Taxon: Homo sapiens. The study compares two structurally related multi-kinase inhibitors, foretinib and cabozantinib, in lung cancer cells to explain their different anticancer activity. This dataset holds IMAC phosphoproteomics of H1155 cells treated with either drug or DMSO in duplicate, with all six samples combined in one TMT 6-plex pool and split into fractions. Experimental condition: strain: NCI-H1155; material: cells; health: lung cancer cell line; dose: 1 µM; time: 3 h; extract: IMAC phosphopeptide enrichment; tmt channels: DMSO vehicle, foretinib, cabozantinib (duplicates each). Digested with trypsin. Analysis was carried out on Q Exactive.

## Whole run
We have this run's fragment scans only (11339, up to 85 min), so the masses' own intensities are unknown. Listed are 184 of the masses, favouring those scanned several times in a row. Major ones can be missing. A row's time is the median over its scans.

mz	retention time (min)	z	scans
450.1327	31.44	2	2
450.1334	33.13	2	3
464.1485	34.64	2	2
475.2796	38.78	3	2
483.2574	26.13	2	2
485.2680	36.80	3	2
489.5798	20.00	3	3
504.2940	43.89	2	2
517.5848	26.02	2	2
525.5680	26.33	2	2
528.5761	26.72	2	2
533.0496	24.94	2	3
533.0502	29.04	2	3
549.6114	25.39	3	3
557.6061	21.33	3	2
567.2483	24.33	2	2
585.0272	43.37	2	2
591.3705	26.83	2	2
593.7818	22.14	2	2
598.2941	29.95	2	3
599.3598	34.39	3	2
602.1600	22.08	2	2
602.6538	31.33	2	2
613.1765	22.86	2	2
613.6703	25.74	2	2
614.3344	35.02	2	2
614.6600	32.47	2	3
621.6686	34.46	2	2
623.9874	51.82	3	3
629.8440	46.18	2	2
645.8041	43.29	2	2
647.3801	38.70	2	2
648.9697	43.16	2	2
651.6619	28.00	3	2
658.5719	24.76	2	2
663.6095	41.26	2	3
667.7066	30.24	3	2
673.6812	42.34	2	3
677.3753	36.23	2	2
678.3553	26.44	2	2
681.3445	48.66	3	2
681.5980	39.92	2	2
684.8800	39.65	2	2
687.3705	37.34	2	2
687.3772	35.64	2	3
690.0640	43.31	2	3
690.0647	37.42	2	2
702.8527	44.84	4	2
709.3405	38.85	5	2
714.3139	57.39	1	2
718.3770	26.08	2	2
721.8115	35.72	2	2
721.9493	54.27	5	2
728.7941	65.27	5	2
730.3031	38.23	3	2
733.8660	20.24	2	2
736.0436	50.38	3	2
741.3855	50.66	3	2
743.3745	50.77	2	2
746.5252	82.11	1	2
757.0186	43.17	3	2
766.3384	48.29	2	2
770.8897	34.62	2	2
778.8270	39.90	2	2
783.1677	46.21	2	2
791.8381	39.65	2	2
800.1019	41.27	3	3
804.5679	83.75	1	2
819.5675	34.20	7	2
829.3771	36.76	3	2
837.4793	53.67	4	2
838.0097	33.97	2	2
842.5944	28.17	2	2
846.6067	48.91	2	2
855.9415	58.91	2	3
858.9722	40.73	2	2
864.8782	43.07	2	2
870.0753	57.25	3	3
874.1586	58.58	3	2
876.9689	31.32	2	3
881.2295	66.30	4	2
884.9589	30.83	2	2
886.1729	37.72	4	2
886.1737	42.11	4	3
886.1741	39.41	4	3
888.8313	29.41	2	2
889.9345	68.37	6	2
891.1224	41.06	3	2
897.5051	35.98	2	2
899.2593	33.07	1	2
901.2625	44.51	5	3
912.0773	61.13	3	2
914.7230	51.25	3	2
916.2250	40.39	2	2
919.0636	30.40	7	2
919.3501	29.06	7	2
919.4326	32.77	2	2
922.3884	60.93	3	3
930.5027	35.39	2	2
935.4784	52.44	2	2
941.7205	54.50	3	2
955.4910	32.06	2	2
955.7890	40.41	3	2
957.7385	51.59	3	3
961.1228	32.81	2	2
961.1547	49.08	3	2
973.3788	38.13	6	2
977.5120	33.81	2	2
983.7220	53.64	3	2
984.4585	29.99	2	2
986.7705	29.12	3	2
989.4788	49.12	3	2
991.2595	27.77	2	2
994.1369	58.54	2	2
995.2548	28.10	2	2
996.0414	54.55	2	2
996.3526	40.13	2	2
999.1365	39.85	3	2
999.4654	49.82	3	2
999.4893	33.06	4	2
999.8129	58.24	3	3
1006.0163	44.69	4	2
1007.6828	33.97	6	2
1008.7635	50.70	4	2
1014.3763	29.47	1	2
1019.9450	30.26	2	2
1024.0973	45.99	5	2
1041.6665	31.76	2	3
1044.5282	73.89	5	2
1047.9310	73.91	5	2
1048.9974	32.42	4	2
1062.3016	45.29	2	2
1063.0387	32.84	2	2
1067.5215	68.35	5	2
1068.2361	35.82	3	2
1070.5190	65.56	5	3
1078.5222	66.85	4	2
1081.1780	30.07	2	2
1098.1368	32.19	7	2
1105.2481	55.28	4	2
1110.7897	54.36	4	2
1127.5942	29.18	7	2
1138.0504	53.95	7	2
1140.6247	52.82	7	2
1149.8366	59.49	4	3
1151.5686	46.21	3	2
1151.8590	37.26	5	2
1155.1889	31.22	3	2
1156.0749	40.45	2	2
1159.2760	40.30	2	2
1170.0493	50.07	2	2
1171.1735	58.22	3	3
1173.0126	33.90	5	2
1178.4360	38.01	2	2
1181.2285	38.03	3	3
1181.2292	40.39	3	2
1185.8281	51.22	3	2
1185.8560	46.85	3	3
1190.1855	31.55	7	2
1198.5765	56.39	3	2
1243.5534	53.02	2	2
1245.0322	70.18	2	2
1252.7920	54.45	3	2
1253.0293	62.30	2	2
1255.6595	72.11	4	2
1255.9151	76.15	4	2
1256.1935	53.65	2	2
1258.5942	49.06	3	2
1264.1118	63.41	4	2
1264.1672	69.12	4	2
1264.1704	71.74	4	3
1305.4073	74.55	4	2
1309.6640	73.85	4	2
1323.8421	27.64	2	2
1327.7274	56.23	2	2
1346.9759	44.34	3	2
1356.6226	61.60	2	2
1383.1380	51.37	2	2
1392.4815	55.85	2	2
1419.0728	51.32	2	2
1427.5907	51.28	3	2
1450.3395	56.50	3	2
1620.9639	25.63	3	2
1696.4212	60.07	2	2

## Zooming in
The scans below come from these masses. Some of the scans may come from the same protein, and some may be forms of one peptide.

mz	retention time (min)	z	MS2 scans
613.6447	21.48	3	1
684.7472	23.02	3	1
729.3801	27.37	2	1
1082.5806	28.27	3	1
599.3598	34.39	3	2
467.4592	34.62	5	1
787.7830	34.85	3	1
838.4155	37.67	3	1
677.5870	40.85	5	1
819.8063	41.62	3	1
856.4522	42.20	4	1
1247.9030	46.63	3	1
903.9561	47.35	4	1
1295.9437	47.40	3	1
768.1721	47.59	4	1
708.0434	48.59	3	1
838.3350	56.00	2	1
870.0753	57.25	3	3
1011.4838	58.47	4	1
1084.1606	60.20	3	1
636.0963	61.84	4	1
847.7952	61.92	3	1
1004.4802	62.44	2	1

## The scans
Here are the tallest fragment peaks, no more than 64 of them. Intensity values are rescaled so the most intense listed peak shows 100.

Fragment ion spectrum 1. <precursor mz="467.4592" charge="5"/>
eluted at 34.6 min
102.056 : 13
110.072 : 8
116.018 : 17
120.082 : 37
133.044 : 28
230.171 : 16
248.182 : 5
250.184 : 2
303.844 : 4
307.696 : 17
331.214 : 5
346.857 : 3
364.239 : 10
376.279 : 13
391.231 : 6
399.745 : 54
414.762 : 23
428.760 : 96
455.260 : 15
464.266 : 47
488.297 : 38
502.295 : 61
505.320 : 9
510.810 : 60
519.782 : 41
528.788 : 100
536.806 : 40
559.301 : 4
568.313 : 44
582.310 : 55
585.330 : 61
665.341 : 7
Ion assignments:
376.279,y1
505.320,y2
331.214,y3++
399.745,y4++
464.266,y5++
528.788,y6++
585.330,y7++
250.184,b2++
307.696,b3++
364.239,b4++
428.760,b5++
502.295,b6++
488.297,y2-NH3
391.231,y4-NH3++
455.260,y5-H2O++
519.782,y6-H2O++
102.056,immonium E
110.072,immonium H
120.082,immonium F
230.171,whole tag
Best match: [+229.1629]-IRDLEFC[+58.0055]LEEHREK[+229.1629] (confidence 0.90)
From: Liprin-beta-1 (PPFIBP1, Q86W92)

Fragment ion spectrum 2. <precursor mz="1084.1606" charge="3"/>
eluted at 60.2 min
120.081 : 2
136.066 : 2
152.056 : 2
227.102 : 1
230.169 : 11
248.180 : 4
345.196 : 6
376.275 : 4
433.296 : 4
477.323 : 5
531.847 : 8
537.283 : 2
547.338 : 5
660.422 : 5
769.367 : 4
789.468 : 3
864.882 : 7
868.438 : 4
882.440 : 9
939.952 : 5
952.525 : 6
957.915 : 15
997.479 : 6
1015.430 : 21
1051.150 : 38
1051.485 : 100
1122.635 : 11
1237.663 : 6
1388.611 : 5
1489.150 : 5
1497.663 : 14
Ion assignments:
376.275,y1
433.296,y2
547.338,y3
660.422,y4
789.468,y5
952.525,y6
1122.635,y8
1237.663,y9
345.196,b1
882.440,y14-H2O++
939.952,y15-H2O++
120.081,immonium F
230.169,whole tag
Best match: [+229.1629]-N[+0.9840]GY[+79.9663]GFVEFEDSRDADDAVYELNGK[+229.1629] picked at isotope +1 (confidence 0.50) or [+229.1629]-NGYGFVEFEDS[+79.9663]RDADDAVYELNGK[+229.1629] picked at isotope +2 (confidence 0.35)
From: Serine/arginine-rich splicing factor 6 (SRSF6, Q13247)

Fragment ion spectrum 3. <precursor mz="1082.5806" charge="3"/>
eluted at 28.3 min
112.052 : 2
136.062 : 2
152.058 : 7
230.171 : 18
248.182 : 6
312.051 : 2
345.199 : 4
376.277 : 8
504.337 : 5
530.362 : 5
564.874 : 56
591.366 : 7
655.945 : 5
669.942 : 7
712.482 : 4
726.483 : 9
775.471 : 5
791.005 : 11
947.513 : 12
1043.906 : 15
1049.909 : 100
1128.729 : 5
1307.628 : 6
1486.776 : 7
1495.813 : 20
Ion assignments:
376.277,y1
504.337,y2
591.366,y3
947.513,y6
1307.628,y9
345.199,b1
530.362,b3++
775.471,b7++
1128.729,b4-H3PO4
564.874,b4-H3PO4++
669.942,b6-H3PO4++
726.483,b7-H3PO4++
791.005,b8-H3PO4++
230.171,whole tag
Best match: [+229.1629]-DK[+229.1629]K[+229.1629]S[+79.9663]PLIESTANMDNNQSQK[+229.1629] picked at isotope +1 (confidence 0.95)
From: Protein phosphatase 1 regulatory subunit 12A (PPP1R12A, O14974)

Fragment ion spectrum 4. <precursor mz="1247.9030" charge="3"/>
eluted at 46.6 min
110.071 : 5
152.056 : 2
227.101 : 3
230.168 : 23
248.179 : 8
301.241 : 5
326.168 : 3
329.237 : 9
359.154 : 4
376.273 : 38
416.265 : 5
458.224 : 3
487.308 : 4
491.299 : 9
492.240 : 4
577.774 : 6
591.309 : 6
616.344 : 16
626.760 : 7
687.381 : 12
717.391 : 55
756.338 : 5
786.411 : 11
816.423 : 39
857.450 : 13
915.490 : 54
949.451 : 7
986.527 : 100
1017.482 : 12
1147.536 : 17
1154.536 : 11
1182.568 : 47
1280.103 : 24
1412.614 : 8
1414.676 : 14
Ion assignments:
376.273,y1
491.299,y2
717.391,y4
329.237,b1
416.265,b2
487.308,b3
616.344,b4
687.381,b5
816.423,b6
915.490,b7
986.527,b8
786.411,y5-H3PO4
857.450,y6-H3PO4
301.241,a1
227.101,internal PE
326.168,internal PEV
359.154,internal TQE
458.224,internal EVTQ
110.071,immonium H
230.168,whole tag
Best match: [+229.1629]-VSAEAEVAPVS[+79.9663]PEVTQEVVEEHC[+58.0055]AS[+79.9663]PEDK[+229.1629] (confidence 0.85) or [+229.1629]-VSAEAEVAPVSPEVT[+79.9663]QEVVEEHC[+58.0055]AS[+79.9663]PEDK[+229.1629] (confidence 0.05)
Positional isomers that this scan does not fully resolve.
From: Microtubule-associated protein 1B (MAP1B, P46821)

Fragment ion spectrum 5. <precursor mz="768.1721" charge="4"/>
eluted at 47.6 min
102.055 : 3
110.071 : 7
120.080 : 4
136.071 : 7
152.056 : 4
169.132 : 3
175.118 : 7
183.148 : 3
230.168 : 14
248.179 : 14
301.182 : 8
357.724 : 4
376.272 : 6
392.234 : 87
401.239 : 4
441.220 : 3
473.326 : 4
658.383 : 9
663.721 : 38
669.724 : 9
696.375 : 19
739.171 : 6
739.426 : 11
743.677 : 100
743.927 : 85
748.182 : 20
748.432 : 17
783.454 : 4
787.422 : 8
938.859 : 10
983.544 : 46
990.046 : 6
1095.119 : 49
Ion assignments:
175.118,y1
658.383,y5
787.422,y6
983.544,y8
990.046,y15++
1095.119,y17++
301.182,b3++
357.724,b4++
441.220,b5++
696.375,b14+++
783.454,b5-H3PO4
392.234,b5-H3PO4++
743.677,precursor-H3PO4++++
102.055,immonium E
230.168,whole tag
743.927,precursor-H3PO4++++ isotope
Best match: [+229.1629]-QSRIS[+79.9663]PIQK[+229.1629]PQGLDPVEILQER (confidence 0.90)
From: SWI/SNF-related matrix-associated actin-dependent regulator of chromatin subfamily A member 2 (SMARCA2, P51531)

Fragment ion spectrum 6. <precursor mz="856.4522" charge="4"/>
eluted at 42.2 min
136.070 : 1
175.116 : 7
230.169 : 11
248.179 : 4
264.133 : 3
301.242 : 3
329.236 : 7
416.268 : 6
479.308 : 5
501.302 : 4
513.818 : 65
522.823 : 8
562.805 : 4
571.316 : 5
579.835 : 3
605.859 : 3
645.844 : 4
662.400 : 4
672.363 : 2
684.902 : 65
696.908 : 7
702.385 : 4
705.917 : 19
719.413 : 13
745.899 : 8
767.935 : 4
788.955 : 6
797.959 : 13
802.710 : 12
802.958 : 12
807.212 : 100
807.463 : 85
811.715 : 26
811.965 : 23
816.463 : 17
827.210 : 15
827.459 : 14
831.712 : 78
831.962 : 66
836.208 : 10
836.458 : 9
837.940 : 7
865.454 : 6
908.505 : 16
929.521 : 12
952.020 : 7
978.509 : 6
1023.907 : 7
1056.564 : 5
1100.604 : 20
Ion assignments:
175.116,y1
571.316,y5
672.363,y6
579.835,y8++
684.902,y10++
865.454,y13++
329.236,b1
416.268,b2
479.308,b5++
562.805,b6++
719.413,y11-H3PO4++
767.935,y12-H3PO4++
816.463,y13-H3PO4++
908.505,y15-H3PO4++
952.020,y16-H3PO4++
1100.604,y19-H3PO4++
513.818,b6-H3PO4++
605.859,b8-H3PO4++
645.844,b8-H2O++
662.400,b9-H3PO4++
702.385,b9-H2O++
705.917,b10-H3PO4++
745.899,b10-H2O++
797.959,b12-H3PO4++
837.940,b12-H2O++
978.509,b15-H3PO4++
301.242,a1
831.712,precursor-H3PO4++++
230.169,whole tag
831.962,precursor-H3PO4++++ isotope
Best match: [+229.1629]-VSPSK[+229.1629]S[+79.9663]PSLSPSPPS[+79.9663]PLEK[+229.1629]TPLGER picked at isotope +1 (confidence 0.95)
From: Microtubule-associated protein 1B (MAP1B, P46821)

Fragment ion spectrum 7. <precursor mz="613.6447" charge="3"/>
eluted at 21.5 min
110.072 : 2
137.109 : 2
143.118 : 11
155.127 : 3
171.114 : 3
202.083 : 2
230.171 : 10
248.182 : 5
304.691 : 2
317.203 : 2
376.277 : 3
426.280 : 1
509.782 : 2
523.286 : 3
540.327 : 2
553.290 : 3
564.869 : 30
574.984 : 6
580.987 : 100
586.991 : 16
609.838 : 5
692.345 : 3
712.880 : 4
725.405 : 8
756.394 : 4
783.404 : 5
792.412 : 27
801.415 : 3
Ion assignments:
376.277,y1
509.782,y7++
553.290,y8++
609.838,y9++
317.203,b1
712.880,y11-H3PO4++
523.286,b3-H3PO4
580.987,precursor-H3PO4+++
110.072,immonium H
230.171,whole tag
Best match: [+229.1629]-SHS[+79.9663]LSGARDNEK[+229.1629] (confidence 0.85)
From: Transmembrane protein 184B (TMEM184B, Q9Y519)

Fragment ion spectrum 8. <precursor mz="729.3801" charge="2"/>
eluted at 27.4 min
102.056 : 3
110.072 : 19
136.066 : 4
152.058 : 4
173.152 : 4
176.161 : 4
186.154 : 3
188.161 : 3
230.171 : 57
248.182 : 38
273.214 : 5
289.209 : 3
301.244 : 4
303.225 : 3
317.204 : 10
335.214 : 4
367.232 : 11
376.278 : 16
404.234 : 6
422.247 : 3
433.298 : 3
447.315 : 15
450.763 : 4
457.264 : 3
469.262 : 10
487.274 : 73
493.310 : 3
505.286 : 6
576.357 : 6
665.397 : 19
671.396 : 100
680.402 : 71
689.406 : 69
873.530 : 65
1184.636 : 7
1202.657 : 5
Ion assignments:
376.278,y1
447.315,y2
576.357,y3
873.530,y6
317.204,b1
404.234,b2
487.274,b3-H3PO4
289.209,a1
680.402,precursor-H3PO4++
102.056,immonium E
230.171,whole tag
Best match: [+229.1629]-SST[+79.9663]PLSEAK[+229.1629] (confidence 0.90) or [+229.1629]-SSTPLS[+79.9663]EAK[+229.1629] (confidence 0.10)
Positional isomers that this scan does not fully resolve.
From: Microtubule-associated protein 1B (MAP1B, P46821)

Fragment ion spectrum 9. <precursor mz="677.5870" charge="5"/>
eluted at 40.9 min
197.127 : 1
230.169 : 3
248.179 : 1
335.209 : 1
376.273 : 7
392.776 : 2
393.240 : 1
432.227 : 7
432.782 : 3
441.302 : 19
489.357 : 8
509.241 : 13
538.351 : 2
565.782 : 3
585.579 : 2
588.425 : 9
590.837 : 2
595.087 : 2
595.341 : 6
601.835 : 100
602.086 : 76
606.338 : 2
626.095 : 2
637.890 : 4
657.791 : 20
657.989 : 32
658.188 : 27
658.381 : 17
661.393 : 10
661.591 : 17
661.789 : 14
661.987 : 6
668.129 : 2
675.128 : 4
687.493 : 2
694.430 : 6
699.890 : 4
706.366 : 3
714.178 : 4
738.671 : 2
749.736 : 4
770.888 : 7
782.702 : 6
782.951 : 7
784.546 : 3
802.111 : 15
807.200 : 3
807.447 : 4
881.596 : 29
Ion assignments:
376.273,y1
489.357,y2
588.425,y3
687.493,y4
784.546,y5
392.776,y5++
881.596,y6
441.302,y6++
230.169,whole tag
Best match: [+229.1629]-SNGREQDLPLAEAVRPK[+229.1629]T[+79.9663]PPVVIK[+229.1629] picked at isotope +2 (confidence 0.45) or [+229.1629]-S[+79.9663]N[+0.9840]GREQDLPLAEAVRPK[+229.1629]TPPVVIK[+229.1629] picked at isotope +1 (confidence 0.30) or [+229.1629]-S[+79.9663]NGREQDLPLAEAVRPK[+229.1629]TPPVVIK[+229.1629] picked at isotope +2 (confidence 0.10)
From: Synapse-associated protein 1 (SYAP1, Q96A49)

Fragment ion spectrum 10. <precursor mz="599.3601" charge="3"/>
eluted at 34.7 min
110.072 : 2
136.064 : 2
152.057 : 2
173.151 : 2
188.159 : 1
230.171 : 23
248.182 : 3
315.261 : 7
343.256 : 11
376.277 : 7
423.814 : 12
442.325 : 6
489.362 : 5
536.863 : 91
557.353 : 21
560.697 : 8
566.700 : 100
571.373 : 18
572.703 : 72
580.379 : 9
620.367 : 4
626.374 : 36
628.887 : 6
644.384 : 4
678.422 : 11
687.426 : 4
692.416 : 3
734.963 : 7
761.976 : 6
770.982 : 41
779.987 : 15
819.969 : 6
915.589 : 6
Ion assignments:
376.277,y1
489.362,y2
423.814,y3++
536.863,y5++
620.367,y6++
343.256,b1
442.325,b2
557.353,b3
571.373,y6-H3PO4++
628.887,y7-H3PO4++
678.422,y8-H3PO4++
626.374,b4-H3PO4
315.261,a1
566.700,precursor-H3PO4+++
230.171,whole tag
Best match: [+229.1629]-IVDS[+79.9663]PEK[+229.1629]LK[+229.1629] (confidence 0.99)
From: Kinetochore protein Nuf2 (NUF2, Q9BZD4)

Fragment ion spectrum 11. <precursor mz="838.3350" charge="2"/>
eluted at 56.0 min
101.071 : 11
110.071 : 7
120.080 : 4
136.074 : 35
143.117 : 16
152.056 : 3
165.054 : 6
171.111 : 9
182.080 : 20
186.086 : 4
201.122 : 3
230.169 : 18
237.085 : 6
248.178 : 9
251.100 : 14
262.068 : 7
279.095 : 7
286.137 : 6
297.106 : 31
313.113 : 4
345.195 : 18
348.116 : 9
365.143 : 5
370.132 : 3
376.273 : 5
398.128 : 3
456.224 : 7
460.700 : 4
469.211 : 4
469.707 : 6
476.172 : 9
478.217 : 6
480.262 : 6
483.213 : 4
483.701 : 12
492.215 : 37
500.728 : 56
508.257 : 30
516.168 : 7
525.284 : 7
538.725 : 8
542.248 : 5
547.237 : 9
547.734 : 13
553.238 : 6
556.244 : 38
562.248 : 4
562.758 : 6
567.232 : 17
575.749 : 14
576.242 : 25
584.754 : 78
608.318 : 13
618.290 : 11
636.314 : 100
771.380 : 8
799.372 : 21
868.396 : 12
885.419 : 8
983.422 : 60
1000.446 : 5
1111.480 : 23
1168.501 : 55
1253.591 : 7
Ion assignments:
182.080,y1
297.106,y2
345.195,b1
508.257,b2
636.314,b3
799.372,b4
279.095,y2-H2O
868.396,b5-H3PO4
983.422,b6-H3PO4
1111.480,b7-H3PO4
1168.501,b8-H3PO4
480.262,a2
608.318,a3
771.380,a4
143.117,internal GI-CO
171.111,internal GI
186.086,internal QG
286.137,internal GID
101.071,immonium Q
136.074,immonium Y
230.169,whole tag
Best match: [+229.1629]-DYQYS[+79.9663]DQGIDY (confidence 0.99)
From: Calponin-3 (CNN3, Q15417)

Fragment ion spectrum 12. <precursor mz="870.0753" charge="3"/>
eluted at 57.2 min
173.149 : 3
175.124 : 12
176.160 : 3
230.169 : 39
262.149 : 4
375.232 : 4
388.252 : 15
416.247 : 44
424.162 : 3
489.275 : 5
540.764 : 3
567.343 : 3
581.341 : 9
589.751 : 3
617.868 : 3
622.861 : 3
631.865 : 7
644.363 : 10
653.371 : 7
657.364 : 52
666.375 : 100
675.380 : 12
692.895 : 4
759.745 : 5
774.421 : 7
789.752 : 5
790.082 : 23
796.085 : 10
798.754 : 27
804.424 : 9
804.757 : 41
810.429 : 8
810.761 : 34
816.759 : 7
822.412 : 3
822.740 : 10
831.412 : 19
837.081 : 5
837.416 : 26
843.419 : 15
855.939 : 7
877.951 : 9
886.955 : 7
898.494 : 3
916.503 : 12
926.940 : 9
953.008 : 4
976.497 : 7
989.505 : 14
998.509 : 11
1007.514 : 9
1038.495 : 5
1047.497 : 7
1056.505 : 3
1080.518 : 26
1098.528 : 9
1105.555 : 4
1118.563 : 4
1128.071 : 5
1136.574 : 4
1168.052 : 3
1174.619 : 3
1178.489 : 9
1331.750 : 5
Ion assignments:
262.149,y2
375.232,y3
489.275,y4
657.364,y6
416.247,b1
804.424,b5
581.341,b6++
631.865,b7++
622.861,b7-H2O++
1331.750,b8-H3PO4
666.375,b8-H3PO4++
388.252,a1
837.416,precursor-H3PO4+++
230.169,whole tag
Best match: [+229.1629]-WPFSGK[+229.1629]TS[+79.9663]PPC[+58.0055]S[+79.9663]PANLSR (confidence 0.85) or [+229.1629]-WPFSGK[+229.1629]T[+79.9663]SPPC[+58.0055]S[+79.9663]PANLSR (confidence 0.05)
Positional isomers that this scan does not fully resolve.
From: Choline-phosphate cytidylyltransferase A (PCYT1A, P49585)

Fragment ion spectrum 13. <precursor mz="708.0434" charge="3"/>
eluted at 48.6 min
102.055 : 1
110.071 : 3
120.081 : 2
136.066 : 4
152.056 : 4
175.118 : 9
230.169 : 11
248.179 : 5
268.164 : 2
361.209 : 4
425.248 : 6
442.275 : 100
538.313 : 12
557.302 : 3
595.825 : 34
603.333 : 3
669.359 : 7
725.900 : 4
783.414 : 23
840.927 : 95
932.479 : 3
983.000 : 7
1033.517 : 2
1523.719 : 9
Ion assignments:
175.118,y1
442.275,y4
557.302,y5
932.479,y8
361.209,b1
603.333,b3
538.313,b5++
595.825,b6++
669.359,b7++
725.900,b8++
783.414,b9++
840.927,b10++
425.248,y4-NH3
268.164,internal PGL
102.055,immonium E
120.081,immonium F
230.169,whole tag
Best match: [+229.1629]-MLEK[+229.1629]DDFLDDPGLR (confidence 0.99)
From: DNA-directed RNA polymerase III subunit RPC4 (POLR3D, P05423)

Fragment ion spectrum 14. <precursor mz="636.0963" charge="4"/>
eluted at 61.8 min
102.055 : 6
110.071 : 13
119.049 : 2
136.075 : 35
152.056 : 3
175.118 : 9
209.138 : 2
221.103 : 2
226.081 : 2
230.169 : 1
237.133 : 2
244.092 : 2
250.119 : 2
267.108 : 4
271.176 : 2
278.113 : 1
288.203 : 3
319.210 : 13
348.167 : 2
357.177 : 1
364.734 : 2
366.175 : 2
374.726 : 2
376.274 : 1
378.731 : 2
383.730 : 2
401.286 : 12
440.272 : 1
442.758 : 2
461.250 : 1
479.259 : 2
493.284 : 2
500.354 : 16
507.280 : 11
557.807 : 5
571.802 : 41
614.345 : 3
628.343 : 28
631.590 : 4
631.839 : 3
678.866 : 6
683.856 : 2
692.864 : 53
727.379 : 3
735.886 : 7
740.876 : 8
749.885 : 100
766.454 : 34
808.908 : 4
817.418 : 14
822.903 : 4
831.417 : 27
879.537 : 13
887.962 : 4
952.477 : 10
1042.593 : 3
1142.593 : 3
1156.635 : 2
Ion assignments:
175.118,y1
288.203,y2
401.286,y3
500.354,y4
319.210,y5++
766.454,y6
383.730,y6++
879.537,y7
440.272,y7++
1042.593,y8
1156.635,y9
378.731,b4++
442.758,b5++
507.280,b6++
1142.593,b7
571.802,b7++
628.343,b8++
692.864,b9++
749.885,b10++
831.417,b11++
887.962,b12++
952.477,b13++
271.176,y2-NH3
374.726,y6-H2O++
683.856,b9-H2O++
740.876,b10-H2O++
822.903,b11-NH3++
631.590,precursor-NH3++++
209.138,internal HV-CO
226.081,internal EN-H2O
237.133,internal HV
244.092,internal EN
250.119,internal NY-CO
267.108,internal EH
278.113,internal NY
348.167,internal EHV-H2O
357.177,internal LEN
366.175,internal EHV
479.259,internal IEHV
102.055,immonium E
110.071,immonium H
136.075,immonium Y
230.169,whole tag
631.839,precursor-NH3++++ isotope
Best match: [+229.1629]-RLQEQEELENYIEHVLLR picked at isotope +1 (confidence 0.99)
From: Neurosecretory protein VGF (VGF, O15240)

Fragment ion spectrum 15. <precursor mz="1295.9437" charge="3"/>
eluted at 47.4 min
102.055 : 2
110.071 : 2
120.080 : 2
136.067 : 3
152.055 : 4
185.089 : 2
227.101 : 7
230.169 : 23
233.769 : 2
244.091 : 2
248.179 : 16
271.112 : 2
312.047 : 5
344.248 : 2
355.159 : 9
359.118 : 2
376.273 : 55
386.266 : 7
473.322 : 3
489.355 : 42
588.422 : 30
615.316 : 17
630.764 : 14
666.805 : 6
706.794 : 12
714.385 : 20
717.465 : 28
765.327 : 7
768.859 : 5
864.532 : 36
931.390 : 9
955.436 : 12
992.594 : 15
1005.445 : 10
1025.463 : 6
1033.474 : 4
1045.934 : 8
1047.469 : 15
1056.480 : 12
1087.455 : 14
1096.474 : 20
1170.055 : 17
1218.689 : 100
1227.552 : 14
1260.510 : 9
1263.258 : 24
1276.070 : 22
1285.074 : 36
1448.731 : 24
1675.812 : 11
Ion assignments:
376.273,y1
489.355,y2
588.422,y3
717.465,y4
864.532,y5
992.594,y6
1218.689,y8
1448.731,y10
386.266,b1
1263.258,precursor-H3PO4+++
227.101,internal PE
244.091,internal QD
355.159,internal PEQ
359.118,internal QDD
102.055,immonium E
120.080,immonium F
230.169,whole tag
Best match: [+229.1629]-RC[+58.0055]SVTSMESTVSS[+79.9663]GTQTTVQDDPEQFEVIK[+229.1629] (confidence 0.20) or [+229.1629]-RC[+58.0055]SVTSMESTVS[+79.9663]SGTQTTVQDDPEQFEVIK[+229.1629] (confidence 0.15) or [+229.1629]-RC[+58.0055]SVTSMESTVSSGTQTT[+79.9663]VQDDPEQFEVIK[+229.1629] (confidence 0.15) or [+229.1629]-RC[+58.0055]SVTSMESTVSSGTQT[+79.9663]TVQDDPEQFEVIK[+229.1629] (confidence 0.10)
Positional isomers that this scan does not fully resolve.
From: Brefeldin A-inhibited guanine nucleotide-exchange protein 2 (ARFGEF2, Q9Y6D5), if the peptide is right

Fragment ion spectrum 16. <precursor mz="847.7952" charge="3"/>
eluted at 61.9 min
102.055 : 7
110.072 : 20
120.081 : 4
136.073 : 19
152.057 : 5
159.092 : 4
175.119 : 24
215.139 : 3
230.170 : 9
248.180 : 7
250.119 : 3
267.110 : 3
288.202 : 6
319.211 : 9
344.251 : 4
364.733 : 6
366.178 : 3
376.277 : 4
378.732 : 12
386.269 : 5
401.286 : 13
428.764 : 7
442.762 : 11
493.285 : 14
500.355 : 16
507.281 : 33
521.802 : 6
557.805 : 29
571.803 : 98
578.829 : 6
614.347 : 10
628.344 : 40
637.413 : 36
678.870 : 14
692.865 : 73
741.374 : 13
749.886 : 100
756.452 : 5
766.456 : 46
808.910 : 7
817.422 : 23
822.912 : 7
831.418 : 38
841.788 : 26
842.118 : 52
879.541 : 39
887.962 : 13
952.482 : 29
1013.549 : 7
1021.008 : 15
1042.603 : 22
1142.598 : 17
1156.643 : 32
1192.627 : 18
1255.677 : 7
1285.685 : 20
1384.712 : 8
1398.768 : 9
Ion assignments:
175.119,y1
288.202,y2
401.286,y3
500.355,y4
637.413,y5
319.211,y5++
766.456,y6
879.541,y7
1042.603,y8
521.802,y8++
1156.643,y9
578.829,y9++
1285.685,y10
1398.768,y11
386.269,b1
756.452,b4
378.732,b4++
442.762,b5++
1013.549,b6
507.281,b6++
1142.598,b7
571.803,b7++
1255.677,b8
628.344,b8++
1384.712,b9
692.865,b9++
749.886,b10++
831.418,b11++
887.962,b12++
952.482,b13++
1021.008,b14++
741.374,b10-NH3++
822.912,b11-NH3++
841.788,precursor-NH3+++
267.110,internal EH
366.178,internal EHV
102.055,immonium E
110.072,immonium H
136.073,immonium Y
230.170,whole tag
842.118,precursor-NH3+++ isotope
Best match: [+229.1629]-RLQEQEELENYIEHVLLR picked at isotope +1 (confidence 0.99)
From: Neurosecretory protein VGF (VGF, O15240)

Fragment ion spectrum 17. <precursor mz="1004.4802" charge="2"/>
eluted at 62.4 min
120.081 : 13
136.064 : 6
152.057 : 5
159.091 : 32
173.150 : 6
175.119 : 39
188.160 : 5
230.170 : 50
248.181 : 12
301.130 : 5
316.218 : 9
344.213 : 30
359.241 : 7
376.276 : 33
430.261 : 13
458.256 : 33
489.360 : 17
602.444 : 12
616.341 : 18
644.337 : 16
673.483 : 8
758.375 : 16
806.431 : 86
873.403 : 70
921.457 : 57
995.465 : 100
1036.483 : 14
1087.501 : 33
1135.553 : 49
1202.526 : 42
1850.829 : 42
Ion assignments:
175.119,y1
359.241,y3
806.431,y6
921.457,y7
1036.483,y8
1135.553,y9
344.213,b1
458.256,b2
644.337,b3
758.375,b4
873.403,b5
1087.501,b7
1202.526,b8
316.218,a1
430.261,a2
616.341,a3
995.465,precursor-H2O++
301.130,internal NW
120.081,immonium F
159.091,immonium W
230.170,whole tag
Best match: [+229.1629]-NNWNDVDDFNWLAR (confidence 0.99)
From: Tubulin-specific chaperone C (TBCC, Q15814)

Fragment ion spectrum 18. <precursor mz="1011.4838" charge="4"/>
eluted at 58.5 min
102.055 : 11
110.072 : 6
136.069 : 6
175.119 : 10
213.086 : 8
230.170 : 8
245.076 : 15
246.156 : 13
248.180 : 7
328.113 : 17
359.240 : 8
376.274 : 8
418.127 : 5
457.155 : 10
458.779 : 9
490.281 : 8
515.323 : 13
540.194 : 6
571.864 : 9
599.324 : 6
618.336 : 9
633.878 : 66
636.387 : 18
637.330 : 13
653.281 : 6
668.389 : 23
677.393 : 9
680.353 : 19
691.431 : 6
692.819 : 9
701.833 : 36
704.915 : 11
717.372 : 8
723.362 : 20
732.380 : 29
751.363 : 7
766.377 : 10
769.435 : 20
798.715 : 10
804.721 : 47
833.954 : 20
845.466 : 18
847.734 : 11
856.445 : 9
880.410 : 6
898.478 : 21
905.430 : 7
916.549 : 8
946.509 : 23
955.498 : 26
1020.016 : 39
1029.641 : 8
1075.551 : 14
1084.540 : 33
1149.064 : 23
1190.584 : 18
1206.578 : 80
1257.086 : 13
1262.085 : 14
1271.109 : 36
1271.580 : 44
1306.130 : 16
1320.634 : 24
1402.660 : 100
Ion assignments:
175.119,y1
246.156,y2
359.240,y3
490.281,y4
618.336,y5
732.380,y6
845.466,y7
946.509,y8
1075.551,y9
1190.584,y10
1402.660,y12
701.833,y12++
751.363,y13++
916.549,b6
458.779,b6++
1029.641,b7
515.323,b7++
571.864,b8++
636.387,b9++
704.915,b10++
769.435,b11++
833.954,b12++
898.478,b13++
599.324,b13+++
955.498,b14++
637.330,b14+++
1020.016,b15++
680.353,b15+++
1084.540,b16++
723.362,b16+++
1149.064,b17++
766.377,b17+++
1206.578,b18++
804.721,b18+++
1271.109,b19++
847.734,b19+++
1320.634,b20++
692.819,y12-H2O++
1262.085,b19-H2O++
213.086,internal PD
245.076,internal ED
328.113,internal PDD
457.155,internal PDDE
102.055,immonium E
110.072,immonium H
230.170,whole tag
Best match: [+229.1629]-RAFLQAILEHEEENEEEDEVPDDETLNQMIAR picked at isotope +1 (confidence 0.99)
From: SWI/SNF-related matrix-associated actin-dependent regulator of chromatin subfamily A member 2 (SMARCA2, P51531)

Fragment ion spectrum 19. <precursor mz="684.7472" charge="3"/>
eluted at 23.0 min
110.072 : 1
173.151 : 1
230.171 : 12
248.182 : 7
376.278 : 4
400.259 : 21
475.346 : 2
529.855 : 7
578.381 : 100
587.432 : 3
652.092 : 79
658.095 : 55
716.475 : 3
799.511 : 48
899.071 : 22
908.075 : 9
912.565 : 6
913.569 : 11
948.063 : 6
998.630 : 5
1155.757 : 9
Ion assignments:
376.278,y1
475.346,y2
529.855,y5++
1155.757,y6
578.381,y6++
587.432,b1
716.475,b2
799.511,b3-H3PO4
400.259,b3-H3PO4++
652.092,precursor-H3PO4+++
230.171,whole tag
Best match: [+229.1629]-K[+229.1629]ET[+79.9663]PPK[+229.1629]EVK[+229.1629] (confidence 0.99)
From: Microtubule-associated protein 1B (MAP1B, P46821)

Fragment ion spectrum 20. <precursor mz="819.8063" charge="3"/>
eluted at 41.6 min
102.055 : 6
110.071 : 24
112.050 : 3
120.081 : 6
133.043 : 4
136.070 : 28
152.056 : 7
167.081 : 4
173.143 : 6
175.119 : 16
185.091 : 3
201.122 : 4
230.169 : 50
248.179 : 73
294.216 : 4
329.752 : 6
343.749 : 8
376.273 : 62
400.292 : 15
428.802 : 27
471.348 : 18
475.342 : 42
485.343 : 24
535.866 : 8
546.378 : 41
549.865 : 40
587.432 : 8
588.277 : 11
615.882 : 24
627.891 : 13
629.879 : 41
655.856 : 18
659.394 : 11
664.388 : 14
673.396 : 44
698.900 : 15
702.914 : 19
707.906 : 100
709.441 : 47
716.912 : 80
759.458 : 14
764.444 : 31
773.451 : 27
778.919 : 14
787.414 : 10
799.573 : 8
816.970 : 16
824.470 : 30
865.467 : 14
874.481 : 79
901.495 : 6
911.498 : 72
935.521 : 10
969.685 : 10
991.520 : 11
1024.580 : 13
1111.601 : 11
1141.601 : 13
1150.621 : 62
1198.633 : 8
Ion assignments:
376.273,y1
475.342,y2
546.378,y3
709.441,y4
824.470,y5
911.498,y6
1024.580,y7
1198.633,y9
587.432,b1
294.216,b1++
343.749,b2++
799.573,b3
400.292,b3++
428.802,b4++
969.685,b5
485.343,b5++
549.865,b6++
102.055,immonium E
230.169,whole tag
Best match: [+229.1629]-K[+229.1629]VIGIEC[+58.0055]SSISDYAVK[+229.1629] (confidence 0.90)
From: Protein arginine N-methyltransferase 1 (PRMT1, Q99873)

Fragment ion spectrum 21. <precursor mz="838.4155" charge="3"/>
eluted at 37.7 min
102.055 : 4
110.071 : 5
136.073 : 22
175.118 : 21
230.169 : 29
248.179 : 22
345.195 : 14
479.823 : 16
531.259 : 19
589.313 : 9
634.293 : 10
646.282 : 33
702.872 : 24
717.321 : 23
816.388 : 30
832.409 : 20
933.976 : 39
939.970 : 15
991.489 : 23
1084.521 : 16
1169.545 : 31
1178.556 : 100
Ion assignments:
175.118,y1
345.195,b1
531.259,b3
646.282,b4
717.321,b5
816.388,b6
939.970,b13++
832.409,precursor-H2O+++
102.055,immonium E
136.073,immonium Y
230.169,whole tag
Best match: [+229.1629]-DADDAVYELNGK[+229.1629]ELC[+58.0055]GER (confidence 0.90)
From: Serine/arginine-rich splicing factor 6 (SRSF6, Q13247)

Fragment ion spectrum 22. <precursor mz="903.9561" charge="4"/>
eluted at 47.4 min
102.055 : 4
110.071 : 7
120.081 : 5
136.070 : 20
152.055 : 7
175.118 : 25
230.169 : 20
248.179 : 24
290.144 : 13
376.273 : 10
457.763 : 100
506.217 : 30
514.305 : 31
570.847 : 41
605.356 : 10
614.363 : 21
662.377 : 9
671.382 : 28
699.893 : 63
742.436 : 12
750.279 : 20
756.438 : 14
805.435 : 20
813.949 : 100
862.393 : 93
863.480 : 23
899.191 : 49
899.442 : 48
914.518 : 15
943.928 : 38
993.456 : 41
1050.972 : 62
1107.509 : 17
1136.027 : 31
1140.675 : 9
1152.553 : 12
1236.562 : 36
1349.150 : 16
Ion assignments:
175.118,y1
290.144,y2
506.217,y4
750.279,y6
862.393,y12++
943.928,y13++
993.456,y14++
1050.972,y15++
1107.509,y16++
1136.027,y17++
1236.562,y19++
914.518,b6
457.763,b6++
514.305,b7++
1140.675,b8
570.847,b8++
614.363,b9++
671.382,b10++
699.893,b11++
756.438,b12++
813.949,b13++
863.480,b14++
605.356,b9-H2O++
662.377,b10-H2O++
805.435,b13-NH3++
899.442,precursor-NH3++++
102.055,immonium E
120.081,immonium F
230.169,whole tag
Best match: [+229.1629]-QRITADLLSNGIDVYPQK[+229.1629]EFDEDSEDR picked at isotope +1 (confidence 0.99)
From: Septin-9 (SEPTIN9, Q9UHD8)

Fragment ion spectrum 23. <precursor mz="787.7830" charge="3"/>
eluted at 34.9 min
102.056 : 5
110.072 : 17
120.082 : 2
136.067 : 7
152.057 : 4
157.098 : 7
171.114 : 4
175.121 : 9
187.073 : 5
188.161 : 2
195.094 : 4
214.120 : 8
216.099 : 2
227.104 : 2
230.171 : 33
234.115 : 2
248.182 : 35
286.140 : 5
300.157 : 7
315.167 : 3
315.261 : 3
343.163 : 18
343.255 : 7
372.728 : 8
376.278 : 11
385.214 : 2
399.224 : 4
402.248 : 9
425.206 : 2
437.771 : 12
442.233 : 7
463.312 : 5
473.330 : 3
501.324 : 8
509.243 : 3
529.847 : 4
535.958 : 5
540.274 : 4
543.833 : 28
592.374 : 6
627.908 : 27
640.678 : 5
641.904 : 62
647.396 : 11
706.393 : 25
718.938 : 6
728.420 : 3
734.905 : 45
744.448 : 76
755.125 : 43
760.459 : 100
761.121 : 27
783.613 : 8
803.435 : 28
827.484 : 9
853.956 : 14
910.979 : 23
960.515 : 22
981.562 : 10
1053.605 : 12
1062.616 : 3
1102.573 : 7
Ion assignments:
376.278,y1
463.312,y2
647.396,y4
744.448,y5
372.728,y5++
540.274,y8++
343.255,b1
501.324,b3
592.374,b7++
641.904,b8++
718.938,b10++
827.484,y6-H3PO4
981.562,y8-H3PO4
760.459,b11-H3PO4++
315.261,a1
473.330,a3
755.125,precursor-H3PO4+++
230.171,whole tag
Best match: [+229.1629]-LASPMK[+229.1629]PVPGT[+79.9663]PPSSK[+229.1629] (confidence 0.99)
From: Mediator of RNA polymerase II transcription subunit 1 (MED1, Q15648)

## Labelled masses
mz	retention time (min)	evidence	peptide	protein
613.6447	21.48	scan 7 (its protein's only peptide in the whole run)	[+229.1629]-SHS[+79.9663]LSGARDNEK[+229.1629]	TMEM184B (rests on one peptide)
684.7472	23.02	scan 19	[+229.1629]-K[+229.1629]ET[+79.9663]PPK[+229.1629]EVK[+229.1629]	MAP1B
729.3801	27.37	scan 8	[+229.1629]-SST[+79.9663]PLSEAK[+229.1629] (site uncertain)	MAP1B
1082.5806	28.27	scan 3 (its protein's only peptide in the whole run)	[+229.1629]-DK[+229.1629]K[+229.1629]S[+79.9663]PLIESTANMDNNQSQK[+229.1629] picked at isotope +1	PPP1R12A (rests on one peptide)
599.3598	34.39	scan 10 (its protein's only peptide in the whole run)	[+229.1629]-IVDS[+79.9663]PEK[+229.1629]LK[+229.1629]	NUF2 (rests on one peptide)
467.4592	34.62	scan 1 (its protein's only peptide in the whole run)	[+229.1629]-IRDLEFC[+58.0055]LEEHREK[+229.1629]	PPFIBP1 (rests on one peptide)
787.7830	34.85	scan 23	[+229.1629]-LASPMK[+229.1629]PVPGT[+79.9663]PPSSK[+229.1629]	MED1
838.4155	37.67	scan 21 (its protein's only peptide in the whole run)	[+229.1629]-DADDAVYELNGK[+229.1629]ELC[+58.0055]GER	SRSF6 (rests on one peptide)
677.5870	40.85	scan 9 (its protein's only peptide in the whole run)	[+229.1629]-SNGREQDLPLAEAVRPK[+229.1629]T[+79.9663]PPVVIK[+229.1629] picked at isotope +2 (modification uncertain)	SYAP1 (rests on one peptide)
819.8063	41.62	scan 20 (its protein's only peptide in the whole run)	[+229.1629]-K[+229.1629]VIGIEC[+58.0055]SSISDYAVK[+229.1629]	PRMT1 (rests on one peptide)
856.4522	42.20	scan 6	[+229.1629]-VSPSK[+229.1629]S[+79.9663]PSLSPSPPS[+79.9663]PLEK[+229.1629]TPLGER picked at isotope +1	MAP1B
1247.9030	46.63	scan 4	[+229.1629]-VSAEAEVAPVS[+79.9663]PEVTQEVVEEHC[+58.0055]AS[+79.9663]PEDK[+229.1629] (site uncertain)	MAP1B
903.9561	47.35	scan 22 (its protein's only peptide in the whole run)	[+229.1629]-QRITADLLSNGIDVYPQK[+229.1629]EFDEDSEDR picked at isotope +1	SEPTIN9 (rests on one peptide)
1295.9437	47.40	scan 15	[+229.1629]-RC[+58.0055]SVTSMESTVSS[+79.9663]GTQTTVQDDPEQFEVIK[+229.1629] (only a guess)	ARFGEF2, if the peptide is right
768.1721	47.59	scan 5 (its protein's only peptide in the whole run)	[+229.1629]-QSRIS[+79.9663]PIQK[+229.1629]PQGLDPVEILQER	SMARCA2 (rests on one peptide)
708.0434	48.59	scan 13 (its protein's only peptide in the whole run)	[+229.1629]-MLEK[+229.1629]DDFLDDPGLR	POLR3D (rests on one peptide)
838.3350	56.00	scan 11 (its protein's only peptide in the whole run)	[+229.1629]-DYQYS[+79.9663]DQGIDY	CNN3 (rests on one peptide)
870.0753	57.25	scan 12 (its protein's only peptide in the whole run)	[+229.1629]-WPFSGK[+229.1629]TS[+79.9663]PPC[+58.0055]S[+79.9663]PANLSR (site uncertain)	PCYT1A (rests on one peptide)
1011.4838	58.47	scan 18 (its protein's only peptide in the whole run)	[+229.1629]-RAFLQAILEHEEENEEEDEVPDDETLNQMIAR picked at isotope +1	SMARCA2 (rests on one peptide)
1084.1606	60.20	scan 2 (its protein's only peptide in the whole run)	[+229.1629]-N[+0.9840]GY[+79.9663]GFVEFEDSRDADDAVYELNGK[+229.1629] picked at isotope +1 (modification uncertain)	SRSF6 (rests on one peptide)
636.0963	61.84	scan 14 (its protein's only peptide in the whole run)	[+229.1629]-RLQEQEELENYIEHVLLR picked at isotope +1	VGF (rests on one peptide)
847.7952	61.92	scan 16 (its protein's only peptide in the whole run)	[+229.1629]-RLQEQEELENYIEHVLLR picked at isotope +1	VGF (rests on one peptide)
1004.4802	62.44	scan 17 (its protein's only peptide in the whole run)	[+229.1629]-NNWNDVDDFNWLAR	TBCC (rests on one peptide)

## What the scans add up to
- Scans 2 and 21: 2 peptides of Serine/arginine-rich splicing factor 6 (SRSF6, Q13247). These scans cover residues 35-64 of its 344 residues.
- Scans 4, 6, 8 and 19: 4 peptides of Microtubule-associated protein 1B (MAP1B, P46821). These scans cover residues 702-710, 742-750, 1251-1275 and 1288-1316 of its 2468 residues.
- Scans 5 and 18: 2 peptides of SWI/SNF-related matrix-associated actin-dependent regulator of chromatin subfamily A member 2 (SMARCA2, P51531). These scans cover residues 325-346 and 1214-1245 of its 1590 residues.